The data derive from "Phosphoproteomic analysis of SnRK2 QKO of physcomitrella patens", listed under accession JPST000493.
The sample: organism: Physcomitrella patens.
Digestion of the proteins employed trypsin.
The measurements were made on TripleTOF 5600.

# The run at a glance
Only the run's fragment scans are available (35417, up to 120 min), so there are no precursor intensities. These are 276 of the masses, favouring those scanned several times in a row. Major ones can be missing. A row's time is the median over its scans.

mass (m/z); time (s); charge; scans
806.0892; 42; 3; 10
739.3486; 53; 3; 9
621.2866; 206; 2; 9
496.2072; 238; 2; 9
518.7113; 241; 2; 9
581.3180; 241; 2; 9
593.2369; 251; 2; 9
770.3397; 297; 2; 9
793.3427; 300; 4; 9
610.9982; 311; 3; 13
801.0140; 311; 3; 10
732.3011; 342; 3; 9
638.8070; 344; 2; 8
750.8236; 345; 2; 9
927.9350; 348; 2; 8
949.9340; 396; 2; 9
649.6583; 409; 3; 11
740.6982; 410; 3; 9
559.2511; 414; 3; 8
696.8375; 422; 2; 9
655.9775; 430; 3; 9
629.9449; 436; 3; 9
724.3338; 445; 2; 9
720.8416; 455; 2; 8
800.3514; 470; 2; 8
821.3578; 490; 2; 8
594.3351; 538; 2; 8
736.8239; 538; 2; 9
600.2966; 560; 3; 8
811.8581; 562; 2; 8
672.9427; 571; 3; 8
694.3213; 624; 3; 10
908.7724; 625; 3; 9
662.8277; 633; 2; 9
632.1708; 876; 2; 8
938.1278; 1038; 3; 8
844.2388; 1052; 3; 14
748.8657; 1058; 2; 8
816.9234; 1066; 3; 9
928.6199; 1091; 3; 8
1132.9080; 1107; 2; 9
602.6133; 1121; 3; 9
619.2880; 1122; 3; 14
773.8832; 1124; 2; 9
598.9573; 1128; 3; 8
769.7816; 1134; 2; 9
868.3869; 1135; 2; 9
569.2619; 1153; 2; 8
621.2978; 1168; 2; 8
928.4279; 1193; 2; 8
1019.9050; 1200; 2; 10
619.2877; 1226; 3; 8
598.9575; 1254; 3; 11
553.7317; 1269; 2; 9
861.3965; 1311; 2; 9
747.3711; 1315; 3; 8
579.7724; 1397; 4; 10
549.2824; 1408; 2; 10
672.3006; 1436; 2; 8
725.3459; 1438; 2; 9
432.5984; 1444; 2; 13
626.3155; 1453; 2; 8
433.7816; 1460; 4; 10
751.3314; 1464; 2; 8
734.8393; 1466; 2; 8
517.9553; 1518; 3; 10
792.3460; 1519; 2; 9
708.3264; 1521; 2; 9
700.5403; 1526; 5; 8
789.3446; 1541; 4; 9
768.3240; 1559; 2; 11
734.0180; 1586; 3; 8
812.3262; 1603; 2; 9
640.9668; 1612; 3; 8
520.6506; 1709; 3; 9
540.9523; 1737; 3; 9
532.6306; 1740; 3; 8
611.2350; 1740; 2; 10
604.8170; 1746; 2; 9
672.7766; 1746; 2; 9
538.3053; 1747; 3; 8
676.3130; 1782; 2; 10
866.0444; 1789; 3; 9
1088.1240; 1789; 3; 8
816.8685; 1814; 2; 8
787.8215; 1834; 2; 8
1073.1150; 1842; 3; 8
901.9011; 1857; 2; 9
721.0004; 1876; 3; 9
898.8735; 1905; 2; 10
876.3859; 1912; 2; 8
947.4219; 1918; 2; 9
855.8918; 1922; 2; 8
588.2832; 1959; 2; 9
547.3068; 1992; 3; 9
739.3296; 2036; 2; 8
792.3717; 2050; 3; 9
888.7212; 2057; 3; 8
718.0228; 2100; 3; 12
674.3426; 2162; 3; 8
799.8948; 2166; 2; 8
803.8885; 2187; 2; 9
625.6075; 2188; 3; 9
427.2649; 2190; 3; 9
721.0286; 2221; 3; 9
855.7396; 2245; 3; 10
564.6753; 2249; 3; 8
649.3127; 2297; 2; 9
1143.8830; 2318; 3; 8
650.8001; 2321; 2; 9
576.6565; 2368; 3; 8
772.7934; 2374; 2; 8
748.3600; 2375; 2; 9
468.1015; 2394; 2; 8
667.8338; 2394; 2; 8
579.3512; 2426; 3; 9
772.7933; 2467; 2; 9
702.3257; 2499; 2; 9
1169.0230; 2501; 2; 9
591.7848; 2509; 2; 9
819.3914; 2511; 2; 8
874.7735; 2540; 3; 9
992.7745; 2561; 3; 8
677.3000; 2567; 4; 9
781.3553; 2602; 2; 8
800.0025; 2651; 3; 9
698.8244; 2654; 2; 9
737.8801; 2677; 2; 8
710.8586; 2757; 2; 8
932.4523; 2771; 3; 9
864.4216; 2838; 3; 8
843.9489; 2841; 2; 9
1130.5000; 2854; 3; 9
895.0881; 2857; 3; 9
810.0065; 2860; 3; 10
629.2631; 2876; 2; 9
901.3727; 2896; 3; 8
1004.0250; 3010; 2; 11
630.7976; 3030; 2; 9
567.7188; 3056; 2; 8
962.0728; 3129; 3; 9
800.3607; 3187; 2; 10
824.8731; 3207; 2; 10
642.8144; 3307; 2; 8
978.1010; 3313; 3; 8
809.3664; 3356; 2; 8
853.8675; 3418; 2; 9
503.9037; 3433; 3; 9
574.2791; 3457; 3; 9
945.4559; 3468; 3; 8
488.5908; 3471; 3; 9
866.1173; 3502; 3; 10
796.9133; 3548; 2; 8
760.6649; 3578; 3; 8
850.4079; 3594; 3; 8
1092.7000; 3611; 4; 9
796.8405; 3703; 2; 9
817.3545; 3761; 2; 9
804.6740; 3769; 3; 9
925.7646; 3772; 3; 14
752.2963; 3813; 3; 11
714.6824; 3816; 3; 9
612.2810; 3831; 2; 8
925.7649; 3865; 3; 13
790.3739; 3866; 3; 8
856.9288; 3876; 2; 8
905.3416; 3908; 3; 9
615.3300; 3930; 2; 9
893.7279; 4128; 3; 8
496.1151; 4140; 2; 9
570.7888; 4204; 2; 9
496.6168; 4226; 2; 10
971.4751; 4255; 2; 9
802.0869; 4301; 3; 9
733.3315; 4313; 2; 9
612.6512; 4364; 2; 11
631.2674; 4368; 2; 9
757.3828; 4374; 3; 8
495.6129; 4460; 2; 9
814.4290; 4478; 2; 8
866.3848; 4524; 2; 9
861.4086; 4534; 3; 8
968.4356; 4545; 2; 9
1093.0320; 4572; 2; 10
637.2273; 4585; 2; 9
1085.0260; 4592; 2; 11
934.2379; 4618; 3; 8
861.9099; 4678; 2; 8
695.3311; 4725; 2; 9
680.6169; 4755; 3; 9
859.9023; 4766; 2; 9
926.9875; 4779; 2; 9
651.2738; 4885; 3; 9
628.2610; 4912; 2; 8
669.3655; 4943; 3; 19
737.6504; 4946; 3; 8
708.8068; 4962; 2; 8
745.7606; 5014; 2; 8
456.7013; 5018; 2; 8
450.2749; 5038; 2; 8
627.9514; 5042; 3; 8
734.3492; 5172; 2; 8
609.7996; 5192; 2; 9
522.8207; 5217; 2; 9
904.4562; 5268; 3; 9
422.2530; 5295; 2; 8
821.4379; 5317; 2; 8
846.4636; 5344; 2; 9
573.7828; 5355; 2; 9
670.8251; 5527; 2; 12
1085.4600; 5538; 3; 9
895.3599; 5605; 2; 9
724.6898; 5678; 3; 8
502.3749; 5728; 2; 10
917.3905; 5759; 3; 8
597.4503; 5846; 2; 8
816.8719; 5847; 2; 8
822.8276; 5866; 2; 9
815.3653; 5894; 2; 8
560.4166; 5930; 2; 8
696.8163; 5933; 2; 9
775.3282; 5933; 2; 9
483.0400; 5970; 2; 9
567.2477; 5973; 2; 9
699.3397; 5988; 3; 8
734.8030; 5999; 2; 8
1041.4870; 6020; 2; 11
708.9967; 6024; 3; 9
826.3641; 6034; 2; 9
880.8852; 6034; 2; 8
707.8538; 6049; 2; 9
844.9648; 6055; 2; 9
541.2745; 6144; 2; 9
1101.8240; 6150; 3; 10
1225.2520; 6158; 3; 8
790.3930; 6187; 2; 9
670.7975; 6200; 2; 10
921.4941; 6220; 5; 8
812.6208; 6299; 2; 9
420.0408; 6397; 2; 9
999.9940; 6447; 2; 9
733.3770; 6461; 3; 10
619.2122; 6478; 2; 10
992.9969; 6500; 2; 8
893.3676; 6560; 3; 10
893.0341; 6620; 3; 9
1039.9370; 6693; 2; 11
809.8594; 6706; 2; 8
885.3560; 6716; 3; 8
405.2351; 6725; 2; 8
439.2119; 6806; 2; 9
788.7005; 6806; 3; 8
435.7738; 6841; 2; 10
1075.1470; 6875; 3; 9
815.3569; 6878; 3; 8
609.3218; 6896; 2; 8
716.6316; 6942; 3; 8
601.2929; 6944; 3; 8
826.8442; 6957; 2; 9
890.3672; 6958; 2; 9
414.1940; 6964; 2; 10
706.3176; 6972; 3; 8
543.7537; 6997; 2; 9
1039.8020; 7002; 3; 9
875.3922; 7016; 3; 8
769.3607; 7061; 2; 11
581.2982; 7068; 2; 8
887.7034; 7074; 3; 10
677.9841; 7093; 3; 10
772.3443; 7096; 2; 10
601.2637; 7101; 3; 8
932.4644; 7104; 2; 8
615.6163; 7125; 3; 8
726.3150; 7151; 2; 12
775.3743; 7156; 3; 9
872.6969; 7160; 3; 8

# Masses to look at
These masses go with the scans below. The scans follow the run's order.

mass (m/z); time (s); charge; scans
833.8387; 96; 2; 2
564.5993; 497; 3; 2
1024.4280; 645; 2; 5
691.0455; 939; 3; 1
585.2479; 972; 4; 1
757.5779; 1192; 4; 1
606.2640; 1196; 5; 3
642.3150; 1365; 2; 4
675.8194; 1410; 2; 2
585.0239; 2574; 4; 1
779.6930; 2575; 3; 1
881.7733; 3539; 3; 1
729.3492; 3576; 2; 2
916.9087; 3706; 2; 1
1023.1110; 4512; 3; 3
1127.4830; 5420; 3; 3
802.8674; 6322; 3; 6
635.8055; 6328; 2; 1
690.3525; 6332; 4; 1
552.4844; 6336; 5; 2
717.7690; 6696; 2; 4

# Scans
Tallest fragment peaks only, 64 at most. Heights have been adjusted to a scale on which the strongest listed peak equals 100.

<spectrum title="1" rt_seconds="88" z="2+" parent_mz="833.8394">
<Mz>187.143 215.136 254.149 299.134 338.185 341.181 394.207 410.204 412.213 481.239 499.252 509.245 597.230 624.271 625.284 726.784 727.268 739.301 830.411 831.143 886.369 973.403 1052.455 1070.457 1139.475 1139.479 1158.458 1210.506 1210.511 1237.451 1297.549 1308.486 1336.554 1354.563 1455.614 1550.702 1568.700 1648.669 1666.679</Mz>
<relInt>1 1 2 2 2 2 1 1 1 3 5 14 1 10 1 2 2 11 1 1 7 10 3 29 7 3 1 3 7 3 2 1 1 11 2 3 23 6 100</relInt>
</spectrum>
Possible identities:
#1 LTGSAS[Phospho]PSFDDGNYR, very high
Identified fragments:
187.14,a2
215.14,b2
254.15,b3-H2O
338.19,y2
341.18,b4-H2O
412.21,b5-H2O
499.25,b6-H3PO4
509.25,y4
597.23,b6
624.27,y5
726.78,y13^2+
739.30,y6
830.41,b9-H3PO4
886.37,y7
973.40,y8
1052.46,y9-H2O
1070.46,y9
1139.48,y10-H3PO4
1210.51,y11-H3PO4
1237.45,y10
1297.55,y12-H3PO4
1308.49,y11
1354.56,y13-H3PO4
1455.61,y14-H3PO4
1666.68,prec

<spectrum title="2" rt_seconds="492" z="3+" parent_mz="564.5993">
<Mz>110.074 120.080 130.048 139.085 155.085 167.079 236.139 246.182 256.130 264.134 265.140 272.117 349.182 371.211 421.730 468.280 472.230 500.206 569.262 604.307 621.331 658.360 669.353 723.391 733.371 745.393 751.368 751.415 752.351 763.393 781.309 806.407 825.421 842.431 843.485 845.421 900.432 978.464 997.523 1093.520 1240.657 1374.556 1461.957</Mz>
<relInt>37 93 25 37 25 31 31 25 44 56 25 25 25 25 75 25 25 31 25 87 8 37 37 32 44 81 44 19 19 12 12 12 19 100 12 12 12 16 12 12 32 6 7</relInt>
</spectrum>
Possible identities:
#1 S[Phospho]VSPPPGFPSSSTHVK with an M+1 precursor, low
#2 SVS[Phospho]PPPGFPSSSTHVK with an M+1 precursor, low
Identified fragments (best match):
110.07,immonium H
120.08,immonium F
246.18,y2
256.13,b3-H3PO4
421.73,y8^2+
604.31,b7-H3PO4
658.36,y6
669.35,y13^2+
745.39,y7
751.37,b8-H3PO4
825.42,y8-NH3
842.43,y8
1240.66,y12

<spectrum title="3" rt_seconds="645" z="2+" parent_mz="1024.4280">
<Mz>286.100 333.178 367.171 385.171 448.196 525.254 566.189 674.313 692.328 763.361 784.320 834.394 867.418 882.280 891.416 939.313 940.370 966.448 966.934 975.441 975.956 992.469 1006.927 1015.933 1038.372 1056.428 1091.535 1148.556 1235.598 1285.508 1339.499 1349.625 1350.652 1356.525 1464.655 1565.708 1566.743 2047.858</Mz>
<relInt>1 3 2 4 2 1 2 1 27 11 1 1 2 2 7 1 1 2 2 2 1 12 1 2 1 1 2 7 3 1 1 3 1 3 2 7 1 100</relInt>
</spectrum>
Possible identities:
#1 ES[Phospho]SVTDNSGVTGAAPFDGEK, low
#2 ESS[Phospho]VTDNSGVTGAAPFDGEK, low
Identified fragments (best match):
286.10,b3-H3PO4
333.18,y3
385.17,b4-H3PO4
448.20,y4
566.19,b5-H2O
674.31,y6-H2O
692.33,y6
763.36,y7
834.39,y8
867.42,y18-H2O^2+
882.28,b8-H2O
891.42,y9
939.31,b9-H2O
975.44,prec-H3PO4^2+
992.47,y10
1015.93,prec-NH3^2+
1038.37,b10-H2O
1091.54,y11
1148.56,y12
1235.60,y13
1285.51,b13
1339.50,b14-NH3
1349.63,y14
1356.53,b14
1464.66,y15
1565.71,y16
2047.86,prec

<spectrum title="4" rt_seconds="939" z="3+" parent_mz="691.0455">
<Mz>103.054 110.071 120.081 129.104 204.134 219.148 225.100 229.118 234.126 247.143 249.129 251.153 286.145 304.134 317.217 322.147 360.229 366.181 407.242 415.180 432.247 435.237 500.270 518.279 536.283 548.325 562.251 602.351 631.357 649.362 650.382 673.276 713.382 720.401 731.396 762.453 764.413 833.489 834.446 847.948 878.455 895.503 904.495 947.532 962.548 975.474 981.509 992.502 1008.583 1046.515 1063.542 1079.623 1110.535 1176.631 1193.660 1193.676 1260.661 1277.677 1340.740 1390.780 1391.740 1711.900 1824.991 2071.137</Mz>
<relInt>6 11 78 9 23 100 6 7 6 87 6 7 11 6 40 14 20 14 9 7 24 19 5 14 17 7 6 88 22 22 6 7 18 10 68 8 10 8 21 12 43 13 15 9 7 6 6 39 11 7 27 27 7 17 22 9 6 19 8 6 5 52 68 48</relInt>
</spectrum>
Possible identities:
#1 FVLPSHLTLANFEGLDLGK, very high
Identified fragments:
110.07,immonium H
120.08,immonium F
204.13,y2
219.15,a2
225.10,internal SH
229.12,internal LD
247.14,b2
317.22,y3
360.23,b3
415.18,internal EGLD
432.25,y4
435.24,internal LPSH
536.28,internal PSHLT
602.35,y6
713.38,y7-H2O
731.40,y7
764.41,y14^2+
847.95,y16-NH3^2+
878.46,y8
895.50,b8
904.50,y17-NH3^2+
962.55,y18^2+
975.47,y9-NH3
992.50,y9
1008.58,b9
1046.52,y10-NH3
1063.54,y10
1079.62,b10
1176.63,y11
1193.68,b11
1260.66,y12-NH3
1277.68,y12
1340.74,b12
1390.78,y13
1711.90,y16
1824.99,y17
2071.14,prec

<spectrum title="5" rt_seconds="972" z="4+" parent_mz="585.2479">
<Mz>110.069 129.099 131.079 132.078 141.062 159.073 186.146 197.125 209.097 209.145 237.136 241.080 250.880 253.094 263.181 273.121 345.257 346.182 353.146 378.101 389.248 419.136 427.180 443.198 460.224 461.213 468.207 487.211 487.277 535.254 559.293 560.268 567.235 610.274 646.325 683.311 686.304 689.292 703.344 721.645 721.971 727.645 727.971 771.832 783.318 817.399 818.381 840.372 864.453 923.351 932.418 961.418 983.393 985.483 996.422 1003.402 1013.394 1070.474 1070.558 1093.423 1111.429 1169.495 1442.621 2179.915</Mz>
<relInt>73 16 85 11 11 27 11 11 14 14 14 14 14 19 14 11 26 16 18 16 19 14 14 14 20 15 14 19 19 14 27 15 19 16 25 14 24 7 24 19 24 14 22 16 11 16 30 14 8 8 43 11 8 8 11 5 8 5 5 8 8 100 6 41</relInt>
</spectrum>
Possible identities:
#1 SADGNGSAHVNGSDHDNGSVNGNR, high
Identified fragments:
110.07,immonium H
131.08,a2
346.18,y3
443.20,y4-NH3
460.22,y4
559.29,y5
646.33,y6
703.34,y7
721.97,b23^3+
817.40,y8
932.42,y9
1169.50,prec^2+
1442.62,y14
2179.92,y22

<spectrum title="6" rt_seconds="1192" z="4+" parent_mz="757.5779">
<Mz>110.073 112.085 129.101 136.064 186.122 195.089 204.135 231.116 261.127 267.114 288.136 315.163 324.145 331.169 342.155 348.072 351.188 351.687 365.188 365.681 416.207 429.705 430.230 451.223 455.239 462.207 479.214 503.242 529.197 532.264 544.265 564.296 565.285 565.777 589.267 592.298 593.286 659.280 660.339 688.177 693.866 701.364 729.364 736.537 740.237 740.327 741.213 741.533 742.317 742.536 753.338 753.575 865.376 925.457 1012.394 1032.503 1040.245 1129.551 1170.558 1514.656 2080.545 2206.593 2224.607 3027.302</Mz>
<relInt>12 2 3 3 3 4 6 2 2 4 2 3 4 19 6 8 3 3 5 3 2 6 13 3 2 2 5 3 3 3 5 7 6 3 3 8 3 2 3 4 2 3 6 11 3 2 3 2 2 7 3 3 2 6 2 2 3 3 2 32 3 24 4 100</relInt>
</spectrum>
Possible identities:
#1 HGFHLHEFGDTTNGC[Carbamidomethyl]M[Oxidation]STGPHFNPEGK, very high
Identified fragments:
110.07,immonium H
195.09,b2
204.14,y2
315.16,y3-H2O
324.15,b3-H2O
342.16,b3
365.19,b6^2+
429.71,b7^2+
430.23,y4
451.22,a4
455.24,internal GFHL
479.21,b4
503.24,b8^2+
544.27,y5
589.27,b10^2+
592.30,b5
593.29,internal PHFNP
701.36,a6
729.36,b6
925.46,y8
1170.56,y11
3027.30,prec

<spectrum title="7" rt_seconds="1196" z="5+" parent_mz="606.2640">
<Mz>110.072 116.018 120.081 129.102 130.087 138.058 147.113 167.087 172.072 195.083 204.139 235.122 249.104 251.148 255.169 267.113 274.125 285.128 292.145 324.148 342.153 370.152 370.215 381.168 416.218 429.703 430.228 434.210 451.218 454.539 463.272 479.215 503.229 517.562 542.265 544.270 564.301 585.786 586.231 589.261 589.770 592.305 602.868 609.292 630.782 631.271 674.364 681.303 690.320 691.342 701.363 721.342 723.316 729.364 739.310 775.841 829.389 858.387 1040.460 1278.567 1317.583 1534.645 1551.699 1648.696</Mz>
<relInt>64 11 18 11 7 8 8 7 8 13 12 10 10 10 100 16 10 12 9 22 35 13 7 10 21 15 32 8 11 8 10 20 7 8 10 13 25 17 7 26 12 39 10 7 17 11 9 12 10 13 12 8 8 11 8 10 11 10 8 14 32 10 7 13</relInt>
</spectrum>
The same neutral mass as scan 6, at another charge and at about the same time. The peaks in common include that scan's b4, b5, b6, b7^2+, b8^2+, b10^2+, y4 and y5.
Possible identities:
#1 HGFHLHEFGDTTNGC[Carbamidomethyl]M[Oxidation]STGPHFNPEGK, very high
Identified fragments:
110.07,immonium H
120.08,immonium F
129.10,y1-H2O
130.09,y1-NH3
147.11,y1
172.07,internal NG
251.15,internal HL
324.15,b3-H2O
342.15,b3
429.70,b7^2+
430.23,y4
451.22,a4
479.22,b4
503.23,b8^2+
517.56,b14^3+
542.27,y10^2+
544.27,y5
564.30,a5
585.79,y11^2+
589.26,b10^2+
592.31,b5
602.87,prec-NH3^5+
630.78,b11-H2O^2+
681.30,b12-H2O^2+
690.32,b12^2+
691.34,y6
701.36,a6
729.36,b6
739.31,y13^2+
775.84,b14^2+
858.39,b7
1278.57,b11
1317.58,y12
1534.65,y14
1648.70,y15

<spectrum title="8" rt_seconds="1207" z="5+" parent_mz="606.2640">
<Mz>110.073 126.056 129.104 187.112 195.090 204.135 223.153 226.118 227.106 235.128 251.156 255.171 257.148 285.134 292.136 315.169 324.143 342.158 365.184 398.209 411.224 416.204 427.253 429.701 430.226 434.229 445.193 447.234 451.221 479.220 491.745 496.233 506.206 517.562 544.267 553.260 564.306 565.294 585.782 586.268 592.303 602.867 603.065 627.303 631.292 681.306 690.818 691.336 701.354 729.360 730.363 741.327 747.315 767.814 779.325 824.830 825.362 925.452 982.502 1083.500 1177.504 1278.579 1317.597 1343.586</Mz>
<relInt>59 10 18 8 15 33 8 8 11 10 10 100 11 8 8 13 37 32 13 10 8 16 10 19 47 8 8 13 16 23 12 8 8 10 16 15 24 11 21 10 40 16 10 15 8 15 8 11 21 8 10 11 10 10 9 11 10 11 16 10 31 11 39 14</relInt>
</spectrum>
The same precursor as scan 7 and at about the same time. The peaks in common include scan 7's b7^2+, b11, b14^3+, y4, y5, y6, y11^2+ and y12.
Possible identities:
#1 HGFHLHEFGDTTNGC[Carbamidomethyl]M[Oxidation]STGPHFNPEGK, very high
Identified fragments:
110.07,immonium H
129.10,y1-H2O
195.09,b2
204.14,y2
285.13,internal FH
315.17,y3-H2O
324.14,b3-H2O
342.16,b3
365.18,b6^2+
429.70,b7^2+
430.23,y4
451.22,a4
479.22,b4
491.75,y9^2+
496.23,internal PHFN
517.56,b14^3+
544.27,y5
564.31,a5
585.78,y11^2+
592.30,b5
602.87,prec-NH3^5+
603.07,prec-NH3^5+ isotope
681.31,b12-H2O^2+
691.34,y6
729.36,b6
767.81,y14^2+
824.83,y15^2+
925.45,y8
1177.50,b10
1278.58,b11
1317.60,y12
1343.59,y24^2+

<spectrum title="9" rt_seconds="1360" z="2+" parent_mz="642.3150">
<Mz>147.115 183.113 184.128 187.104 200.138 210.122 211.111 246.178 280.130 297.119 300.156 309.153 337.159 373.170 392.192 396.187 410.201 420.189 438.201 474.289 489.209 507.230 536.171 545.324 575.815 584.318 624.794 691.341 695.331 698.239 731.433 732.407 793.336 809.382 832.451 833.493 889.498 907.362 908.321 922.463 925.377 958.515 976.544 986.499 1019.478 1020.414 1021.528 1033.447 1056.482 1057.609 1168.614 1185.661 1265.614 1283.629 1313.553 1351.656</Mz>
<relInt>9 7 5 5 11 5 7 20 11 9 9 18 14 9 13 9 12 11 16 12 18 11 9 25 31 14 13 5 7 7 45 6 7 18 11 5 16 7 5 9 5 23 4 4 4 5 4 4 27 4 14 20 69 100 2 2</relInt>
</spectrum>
Possible identities:
#1 QVS[Phospho]GTSVADIVK, very high
Identified fragments:
147.12,y1
200.14,a2
210.12,b2-H2O
211.11,b2-NH3
246.18,y2
300.16,internal ADI
373.17,internal SVAD
474.29,y4
536.17,b5-NH3
545.32,y5
731.43,y7
889.50,y9
907.36,b9-H2O
925.38,b9
958.52,y10-H3PO4
1056.48,y10
1057.61,y11-H3PO4
1283.63,prec

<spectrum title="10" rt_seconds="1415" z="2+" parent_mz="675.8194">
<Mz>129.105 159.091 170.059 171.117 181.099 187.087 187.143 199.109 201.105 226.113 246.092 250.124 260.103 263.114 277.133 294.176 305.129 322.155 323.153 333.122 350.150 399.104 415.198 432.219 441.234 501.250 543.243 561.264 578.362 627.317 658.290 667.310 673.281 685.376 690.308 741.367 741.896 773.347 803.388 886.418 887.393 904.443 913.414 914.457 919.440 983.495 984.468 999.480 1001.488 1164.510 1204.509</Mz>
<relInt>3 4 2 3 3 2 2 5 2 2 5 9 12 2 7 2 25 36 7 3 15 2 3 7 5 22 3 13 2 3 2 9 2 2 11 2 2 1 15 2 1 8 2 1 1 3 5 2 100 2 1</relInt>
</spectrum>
Possible identities:
#1 WYPTLEEGNNK, very high
Identified fragments:
159.09,immonium W
199.11,internal PT
322.16,a2
350.15,b2
415.20,y4-NH3
432.22,y4
441.23,internal PTLE
501.25,y9^2+
543.24,y5-H2O
561.26,y5
667.31,prec-NH3^2+
673.28,y6-NH3
690.31,y6
803.39,y7
886.42,y8-H2O
904.44,y8
983.50,y9-H2O
984.47,y9-NH3
1001.49,y9
1204.51,b10

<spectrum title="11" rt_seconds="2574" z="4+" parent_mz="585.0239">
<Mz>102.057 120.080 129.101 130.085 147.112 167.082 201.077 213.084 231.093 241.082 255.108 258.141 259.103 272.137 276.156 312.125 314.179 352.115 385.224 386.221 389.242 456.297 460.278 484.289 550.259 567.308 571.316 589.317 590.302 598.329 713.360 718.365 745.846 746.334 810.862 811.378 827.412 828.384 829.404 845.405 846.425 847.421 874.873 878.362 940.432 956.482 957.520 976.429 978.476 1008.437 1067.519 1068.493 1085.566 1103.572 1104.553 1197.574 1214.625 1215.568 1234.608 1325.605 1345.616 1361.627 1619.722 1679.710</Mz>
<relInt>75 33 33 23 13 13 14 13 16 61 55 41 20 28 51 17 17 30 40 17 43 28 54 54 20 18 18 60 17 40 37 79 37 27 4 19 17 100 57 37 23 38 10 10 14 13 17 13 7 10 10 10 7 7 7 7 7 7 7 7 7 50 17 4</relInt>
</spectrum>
Possible identities:
#1 DRLVNDDKFEEEEEEALEK, very high
Identified fragments:
102.06,immonium E
120.08,immonium F
130.09,y1-NH3
147.11,y1
255.11,b2-NH3
258.14,y2-H2O
272.14,b2
276.16,y2
385.22,b3
389.24,y3
456.30,a4
460.28,y4
484.29,b4
571.32,y5-H2O
589.32,y5
598.33,b5
713.36,b6
718.37,y6
745.85,b12^2+
746.33,y12-H2O^2+
828.38,b7
829.40,y7-H2O
874.87,b14^2+
956.48,b8
976.43,y8
1215.57,b10-NH3
1361.63,b11
1619.72,b13

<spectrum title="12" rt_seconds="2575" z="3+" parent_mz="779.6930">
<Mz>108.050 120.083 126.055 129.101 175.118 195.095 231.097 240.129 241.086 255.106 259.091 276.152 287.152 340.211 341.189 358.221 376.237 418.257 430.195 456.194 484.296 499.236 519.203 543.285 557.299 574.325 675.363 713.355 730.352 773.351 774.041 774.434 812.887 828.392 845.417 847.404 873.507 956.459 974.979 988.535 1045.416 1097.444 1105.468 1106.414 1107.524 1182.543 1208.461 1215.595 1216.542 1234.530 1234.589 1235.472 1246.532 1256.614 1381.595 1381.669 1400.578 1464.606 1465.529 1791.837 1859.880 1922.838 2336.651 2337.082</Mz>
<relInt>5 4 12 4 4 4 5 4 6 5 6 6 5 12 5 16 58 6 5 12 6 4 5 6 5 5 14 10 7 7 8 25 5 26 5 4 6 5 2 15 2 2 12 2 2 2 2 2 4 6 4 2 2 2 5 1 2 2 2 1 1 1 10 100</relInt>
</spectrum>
The same neutral mass as scan 11, at another charge and at about the same time. The peaks in common include that scan's b4, b6, b7 and y2.
Possible identities:
#1 DRLVNDDKFEEEEEEALEK, high
Identified fragments:
120.08,immonium F
129.10,y1-H2O
255.11,b2-NH3
276.15,y2
484.30,b4
713.36,b6
828.39,b7
847.40,y7
1105.47,y9
1216.54,y10-H2O
1234.53,y10
1381.60,y11

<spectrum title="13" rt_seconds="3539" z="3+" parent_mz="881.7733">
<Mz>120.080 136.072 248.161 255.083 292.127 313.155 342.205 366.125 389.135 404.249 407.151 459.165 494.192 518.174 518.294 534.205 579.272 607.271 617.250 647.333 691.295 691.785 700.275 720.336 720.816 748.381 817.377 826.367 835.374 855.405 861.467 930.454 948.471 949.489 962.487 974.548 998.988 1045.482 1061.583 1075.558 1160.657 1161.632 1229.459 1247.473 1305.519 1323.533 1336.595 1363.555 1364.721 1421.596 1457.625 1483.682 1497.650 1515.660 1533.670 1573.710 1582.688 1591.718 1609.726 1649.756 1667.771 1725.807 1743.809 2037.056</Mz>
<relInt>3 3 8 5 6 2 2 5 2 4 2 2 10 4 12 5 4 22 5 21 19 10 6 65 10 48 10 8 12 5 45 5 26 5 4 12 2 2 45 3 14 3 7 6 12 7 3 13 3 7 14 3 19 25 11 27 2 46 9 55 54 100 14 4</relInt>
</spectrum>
Possible identities:
#1 SDYQLIDISEDGFVSLLTENGVTK, very high
Identified fragments:
120.08,immonium F
248.16,y2
366.13,b3
404.25,y4
494.19,b4
518.29,y5
579.27,a5
607.27,b5
647.33,y6
748.38,y7
817.38,b7-H2O
835.37,b7
861.47,y8
930.45,b8-H2O
948.47,b8
962.49,y18^2+
974.55,y9
1061.58,y10
1075.56,y20^2+
1160.66,y11
1336.60,b12
1364.72,y13
1483.68,b13
2037.06,y19

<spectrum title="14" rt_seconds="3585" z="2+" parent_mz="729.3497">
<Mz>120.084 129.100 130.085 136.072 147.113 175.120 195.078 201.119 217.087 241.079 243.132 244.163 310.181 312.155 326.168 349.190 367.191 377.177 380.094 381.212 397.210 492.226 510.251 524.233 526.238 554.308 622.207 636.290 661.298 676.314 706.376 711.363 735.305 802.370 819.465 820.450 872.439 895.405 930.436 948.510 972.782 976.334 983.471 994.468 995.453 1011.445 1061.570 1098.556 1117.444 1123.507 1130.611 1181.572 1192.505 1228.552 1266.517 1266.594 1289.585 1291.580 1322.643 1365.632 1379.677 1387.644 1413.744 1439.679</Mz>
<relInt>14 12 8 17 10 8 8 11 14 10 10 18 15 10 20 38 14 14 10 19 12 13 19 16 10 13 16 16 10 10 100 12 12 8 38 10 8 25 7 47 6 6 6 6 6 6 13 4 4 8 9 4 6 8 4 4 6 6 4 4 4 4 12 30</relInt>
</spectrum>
Possible identities:
#1 QT[Phospho]SIELPVEAYK, low
#2 QTS[Phospho]IELPVEAYK, low
Identified fragments (best match):
130.09,y1-NH3
147.11,y1
310.18,y2
326.17,internal PVE
381.21,y3
397.21,internal PVEA
510.25,y4
622.21,b5-NH3
706.38,y6
735.31,b6-NH3
819.47,y7
930.44,b8-H2O
948.51,y8
1061.57,y9
1130.61,y10-H2O

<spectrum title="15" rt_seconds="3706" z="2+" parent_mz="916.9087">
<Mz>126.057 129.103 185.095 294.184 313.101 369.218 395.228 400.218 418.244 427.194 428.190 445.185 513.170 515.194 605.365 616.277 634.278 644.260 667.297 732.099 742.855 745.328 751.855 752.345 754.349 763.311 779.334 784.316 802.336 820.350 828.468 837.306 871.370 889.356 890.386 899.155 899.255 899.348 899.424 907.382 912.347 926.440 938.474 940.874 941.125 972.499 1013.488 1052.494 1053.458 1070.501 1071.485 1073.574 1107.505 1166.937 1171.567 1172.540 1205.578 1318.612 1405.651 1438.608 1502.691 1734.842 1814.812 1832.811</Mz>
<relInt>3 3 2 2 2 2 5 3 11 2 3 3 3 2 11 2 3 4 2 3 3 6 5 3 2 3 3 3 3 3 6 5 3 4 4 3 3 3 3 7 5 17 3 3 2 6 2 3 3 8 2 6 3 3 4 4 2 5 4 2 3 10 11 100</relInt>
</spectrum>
Possible identities:
#1 GADSPSFTGSPGS[Phospho]PLTFK, very high
Identified fragments:
129.10,y1-H2O
294.18,y2
395.23,y3
605.37,y5
644.26,b7-H2O
742.86,y14-H2O^2+
745.33,b8-H2O
751.86,y14^2+
754.35,y6-H2O
763.31,b8
802.34,b9-H2O
820.35,b9
828.47,y8-H3PO4
889.36,b10-H2O
907.38,b10
926.44,y8
972.50,y10-H3PO4
1013.49,y9
1052.49,y10-H2O
1053.46,y10-NH3
1070.50,y10
1073.57,y11-H3PO4
1318.61,y12
1405.65,y13
1438.61,b15
1502.69,y14
1832.81,prec

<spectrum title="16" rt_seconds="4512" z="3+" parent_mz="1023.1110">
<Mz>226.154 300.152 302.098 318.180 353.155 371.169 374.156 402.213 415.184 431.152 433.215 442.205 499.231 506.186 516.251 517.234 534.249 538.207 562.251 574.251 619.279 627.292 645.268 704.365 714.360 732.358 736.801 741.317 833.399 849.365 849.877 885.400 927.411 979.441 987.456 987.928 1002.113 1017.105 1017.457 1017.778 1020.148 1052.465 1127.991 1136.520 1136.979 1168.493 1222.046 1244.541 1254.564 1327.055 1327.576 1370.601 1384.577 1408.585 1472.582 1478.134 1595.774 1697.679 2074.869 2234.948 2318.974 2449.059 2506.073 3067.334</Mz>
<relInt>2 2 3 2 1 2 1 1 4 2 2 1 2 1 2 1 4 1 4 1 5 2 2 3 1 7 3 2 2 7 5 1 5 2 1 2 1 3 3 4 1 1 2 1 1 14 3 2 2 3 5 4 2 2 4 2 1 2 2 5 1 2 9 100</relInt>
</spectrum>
Possible identities:
#1 LGEDFGITC[Carbamidomethyl]TFEPKPM[Oxidation]EGDWNGAGAHTN, very high
Identified fragments:
300.15,b3
302.10,internal GED
318.18,internal FGI
353.16,y3-H2O
371.17,y3
415.18,b4
442.21,y4
499.23,y5
562.25,b5
619.28,b6
627.29,y7
704.37,a7
732.36,b7
736.80,y14^2+
741.32,y8
833.40,b8
849.37,y16^2+
927.41,y9
1017.11,prec-H2O^3+
1168.49,y21^2+
1244.54,y23-H2O^2+
1327.06,y24^2+
1370.60,b12
1384.58,y25^2+
1408.59,b26-H2O^2+
1472.58,y14
2074.87,y19
2234.95,y20
2318.97,y21-NH3
2449.06,y22
2506.07,y23
3067.33,prec

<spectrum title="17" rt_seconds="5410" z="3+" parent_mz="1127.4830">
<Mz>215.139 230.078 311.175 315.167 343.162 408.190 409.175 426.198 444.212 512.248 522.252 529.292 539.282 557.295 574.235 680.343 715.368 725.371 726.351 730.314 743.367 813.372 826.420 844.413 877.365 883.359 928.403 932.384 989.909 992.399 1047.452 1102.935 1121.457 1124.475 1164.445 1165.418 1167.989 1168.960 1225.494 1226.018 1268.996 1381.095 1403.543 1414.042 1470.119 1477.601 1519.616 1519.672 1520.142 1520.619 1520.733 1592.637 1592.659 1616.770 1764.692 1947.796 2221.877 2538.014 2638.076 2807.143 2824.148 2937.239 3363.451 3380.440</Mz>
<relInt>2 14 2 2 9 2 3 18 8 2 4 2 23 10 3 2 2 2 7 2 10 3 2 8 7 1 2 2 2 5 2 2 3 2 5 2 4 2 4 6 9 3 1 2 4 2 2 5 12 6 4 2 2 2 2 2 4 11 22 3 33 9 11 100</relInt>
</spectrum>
Possible identities:
#1 DNLTLWTSDLQDDVGDDQGKGDDM[Oxidation]RPEEAE, very high
Identified fragments:
215.14,internal LT
230.08,b2
315.17,a3
343.16,b3
426.20,b4-H2O
444.21,b4
512.25,internal RPEE
539.28,b5-H2O
557.30,b5
574.24,y5
725.37,b6-H2O
726.35,b6-NH3
730.31,y13-H2O^2+
743.37,b6
813.37,y7-CH4SO
826.42,b7-H2O
844.41,b7
877.37,y7
928.40,y8-CH4SO
932.38,y17^2+
989.91,y18^2+
992.40,y8
1102.94,y20-NH3^2+
1121.46,prec-H2O^3+
1164.45,y10
1167.99,y21^2+
1225.49,y22^2+
1269.00,y23^2+
1477.60,y13
1519.62,y27^2+
1592.66,y14
1616.77,b14
1764.69,y16
2221.88,y20
2638.08,y24
2807.14,y25-NH3
2824.15,y25
2937.24,y26
3380.44,prec

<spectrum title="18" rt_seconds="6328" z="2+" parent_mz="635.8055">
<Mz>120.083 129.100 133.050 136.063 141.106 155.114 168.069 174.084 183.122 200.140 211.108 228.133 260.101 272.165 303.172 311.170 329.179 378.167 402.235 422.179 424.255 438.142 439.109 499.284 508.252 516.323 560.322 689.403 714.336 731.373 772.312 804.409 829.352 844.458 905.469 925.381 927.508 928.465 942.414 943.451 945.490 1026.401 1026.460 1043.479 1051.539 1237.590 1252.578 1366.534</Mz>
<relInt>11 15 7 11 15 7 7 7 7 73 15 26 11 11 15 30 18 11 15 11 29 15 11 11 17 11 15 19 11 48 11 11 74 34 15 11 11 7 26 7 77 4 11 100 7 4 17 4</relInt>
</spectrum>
Possible identities:
#1 NITLGNGTVSS[Phospho]K, moderate
#2 NITLGNGTVS[Phospho]SK, very low
Identified fragments (best match):
129.10,y1-H2O
200.14,a2
211.11,b2-NH3
228.13,b2
303.17,y3-H3PO4
311.17,b3-H2O
329.18,b3
402.24,y4-H3PO4
424.26,b4-H2O
499.28,b5
731.37,y8-H3PO4
772.31,y7
829.35,y8
844.46,y9-H3PO4
925.38,y9-NH3
942.41,y9
945.49,y10-H3PO4
1026.46,y10-NH3
1043.48,y10

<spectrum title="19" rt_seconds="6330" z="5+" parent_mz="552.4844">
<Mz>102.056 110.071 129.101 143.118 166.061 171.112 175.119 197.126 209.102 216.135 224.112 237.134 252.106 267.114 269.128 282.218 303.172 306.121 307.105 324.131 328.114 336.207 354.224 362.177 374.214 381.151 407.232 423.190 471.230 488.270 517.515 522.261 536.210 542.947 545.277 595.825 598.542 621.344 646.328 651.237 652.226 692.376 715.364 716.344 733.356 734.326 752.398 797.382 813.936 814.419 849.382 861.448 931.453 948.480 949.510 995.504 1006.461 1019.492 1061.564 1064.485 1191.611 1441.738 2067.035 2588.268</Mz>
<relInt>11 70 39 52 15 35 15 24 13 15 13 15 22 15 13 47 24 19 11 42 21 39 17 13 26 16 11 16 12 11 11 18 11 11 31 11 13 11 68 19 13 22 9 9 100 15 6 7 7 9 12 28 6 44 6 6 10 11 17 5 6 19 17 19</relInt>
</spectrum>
Possible identities:
#1 AVVVHADPDDLGKGGHELSKSTGNAGAR, very high
Identified fragments:
110.07,immonium H
143.12,a2
171.11,b2
175.12,y1
209.10,internal HA
216.14,internal SK
237.13,internal VH
252.11,internal GGH
303.17,y3
324.13,internal HAD
328.11,internal DPD
374.21,y4
381.15,internal GGHE
471.23,y5-NH3
542.95,y17^3+
545.28,y6
646.33,y7
692.38,b7
733.36,y8
797.38,y24^3+
861.45,y9
931.45,y10-NH3
948.48,y10
1019.49,b10
1061.56,y11
2067.04,y21
2588.27,y26

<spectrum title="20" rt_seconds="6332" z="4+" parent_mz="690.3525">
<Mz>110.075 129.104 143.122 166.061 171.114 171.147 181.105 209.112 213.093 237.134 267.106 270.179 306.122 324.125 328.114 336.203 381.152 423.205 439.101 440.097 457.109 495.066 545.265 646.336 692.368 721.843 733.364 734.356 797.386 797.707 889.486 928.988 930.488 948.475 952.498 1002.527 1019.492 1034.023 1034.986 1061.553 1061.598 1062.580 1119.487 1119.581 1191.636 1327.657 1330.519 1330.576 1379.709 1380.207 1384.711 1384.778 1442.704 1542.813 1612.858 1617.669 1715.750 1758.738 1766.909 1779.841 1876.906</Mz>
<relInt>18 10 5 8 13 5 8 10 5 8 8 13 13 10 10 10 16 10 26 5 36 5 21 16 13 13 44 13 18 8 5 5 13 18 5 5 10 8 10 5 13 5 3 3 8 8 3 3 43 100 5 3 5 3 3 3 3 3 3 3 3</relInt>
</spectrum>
Same neutral mass as scan 19, in a different charge state and at about the same time. The peaks in common include that scan's b2, b7, b10, y7, y8, y10, y11 and y24^3+.
Possible identities:
#1 AVVVHADPDDLGKGGHELSKSTGNAGAR, high
Identified fragments:
171.11,b2
270.18,b3
328.11,internal DPD
336.20,internal VVH
381.15,internal GGHE
646.34,y7
692.37,b7
733.36,y8
797.39,y24^3+
930.49,y10-H2O
948.48,y10
1019.49,b10
1034.02,y21^2+
1061.55,y11
1327.66,y13
1384.71,y14

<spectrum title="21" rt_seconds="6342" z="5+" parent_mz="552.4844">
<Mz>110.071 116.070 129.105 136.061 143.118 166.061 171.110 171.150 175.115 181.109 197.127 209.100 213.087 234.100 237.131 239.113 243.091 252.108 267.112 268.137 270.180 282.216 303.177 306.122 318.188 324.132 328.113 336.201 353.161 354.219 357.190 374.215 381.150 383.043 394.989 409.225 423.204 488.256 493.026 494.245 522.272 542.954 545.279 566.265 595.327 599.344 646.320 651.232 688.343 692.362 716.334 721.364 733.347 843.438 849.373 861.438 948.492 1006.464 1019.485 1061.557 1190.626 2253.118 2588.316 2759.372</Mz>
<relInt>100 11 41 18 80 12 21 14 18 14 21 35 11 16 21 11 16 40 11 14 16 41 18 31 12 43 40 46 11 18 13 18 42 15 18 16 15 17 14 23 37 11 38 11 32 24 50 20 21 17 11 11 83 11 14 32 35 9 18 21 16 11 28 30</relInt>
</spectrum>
The same precursor as scan 19 and at about the same time. The peaks in common include that scan's y6, y7, y8, y9, y10, y11, y17^3+ and y26.
Possible identities:
#1 AVVVHADPDDLGKGGHELSKSTGNAGAR, very high
Identified fragments:
110.07,immonium H
143.12,a2
171.11,b2
213.09,internal DP
252.11,internal GGH
270.18,b3
303.18,y3
324.13,internal HAD
328.11,internal DPD
336.20,internal VVH
357.19,y4-NH3
374.22,y4
381.15,internal GGHE
488.26,y5
542.95,y17^3+
545.28,y6
646.32,y7
692.36,b7
716.33,y8-NH3
721.36,y15^2+
733.35,y8
843.44,y9-H2O
861.44,y9
948.49,y10
1019.49,b10
1061.56,y11
1190.63,y12
2253.12,y23
2588.32,y26

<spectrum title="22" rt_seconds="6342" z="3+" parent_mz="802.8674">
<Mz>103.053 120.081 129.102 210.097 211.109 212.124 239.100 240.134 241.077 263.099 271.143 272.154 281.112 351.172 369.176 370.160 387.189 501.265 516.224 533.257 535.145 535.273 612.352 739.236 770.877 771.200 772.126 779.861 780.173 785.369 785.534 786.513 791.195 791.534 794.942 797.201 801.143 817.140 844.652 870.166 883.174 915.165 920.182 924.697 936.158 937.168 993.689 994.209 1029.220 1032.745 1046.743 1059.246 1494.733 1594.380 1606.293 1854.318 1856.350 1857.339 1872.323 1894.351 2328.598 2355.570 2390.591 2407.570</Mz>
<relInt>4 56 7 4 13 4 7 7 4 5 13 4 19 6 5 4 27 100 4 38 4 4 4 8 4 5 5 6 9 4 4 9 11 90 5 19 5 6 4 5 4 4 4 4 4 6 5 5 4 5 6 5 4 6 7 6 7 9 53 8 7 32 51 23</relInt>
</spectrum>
Possible identities: no confident match

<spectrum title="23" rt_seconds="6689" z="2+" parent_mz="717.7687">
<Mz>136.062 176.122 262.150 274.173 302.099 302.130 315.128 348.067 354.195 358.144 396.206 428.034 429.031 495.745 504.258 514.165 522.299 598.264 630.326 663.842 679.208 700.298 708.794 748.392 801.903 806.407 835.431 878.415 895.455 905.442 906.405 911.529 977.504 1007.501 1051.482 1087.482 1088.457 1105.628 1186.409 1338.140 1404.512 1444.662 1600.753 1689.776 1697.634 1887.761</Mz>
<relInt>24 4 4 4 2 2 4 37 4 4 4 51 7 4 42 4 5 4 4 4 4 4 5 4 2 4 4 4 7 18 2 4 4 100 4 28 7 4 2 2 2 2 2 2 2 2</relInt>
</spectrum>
Possible identities: no peptide assigned

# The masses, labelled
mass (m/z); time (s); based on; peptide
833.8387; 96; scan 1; LTGSAS[Phospho]PSFDDGNYR
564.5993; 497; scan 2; S[Phospho]VSPPPGFPSSSTHVK with an M+1 precursor (site uncertain)
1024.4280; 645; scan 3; ES[Phospho]SVTDNSGVTGAAPFDGEK (site uncertain)
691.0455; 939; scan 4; FVLPSHLTLANFEGLDLGK
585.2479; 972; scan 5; SADGNGSAHVNGSDHDNGSVNGNR
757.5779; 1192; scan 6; HGFHLHEFGDTTNGC[Carbamidomethyl]M[Oxidation]STGPHFNPEGK
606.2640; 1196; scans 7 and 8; HGFHLHEFGDTTNGC[Carbamidomethyl]M[Oxidation]STGPHFNPEGK
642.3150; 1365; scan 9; QVS[Phospho]GTSVADIVK
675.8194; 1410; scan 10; WYPTLEEGNNK
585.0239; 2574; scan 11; DRLVNDDKFEEEEEEALEK
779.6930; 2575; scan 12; DRLVNDDKFEEEEEEALEK
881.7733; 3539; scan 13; SDYQLIDISEDGFVSLLTENGVTK
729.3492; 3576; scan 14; QT[Phospho]SIELPVEAYK (site uncertain)
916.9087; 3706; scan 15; GADSPSFTGSPGS[Phospho]PLTFK
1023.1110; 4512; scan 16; LGEDFGITC[Carbamidomethyl]TFEPKPM[Oxidation]EGDWNGAGAHTN
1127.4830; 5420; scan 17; DNLTLWTSDLQDDVGDDQGKGDDM[Oxidation]RPEEAE
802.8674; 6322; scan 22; unassigned
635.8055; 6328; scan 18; NITLGNGTVSS[Phospho]K (site uncertain)
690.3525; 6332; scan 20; AVVVHADPDDLGKGGHELSKSTGNAGAR
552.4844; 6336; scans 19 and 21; AVVVHADPDDLGKGGHELSKSTGNAGAR
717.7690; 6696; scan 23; unassigned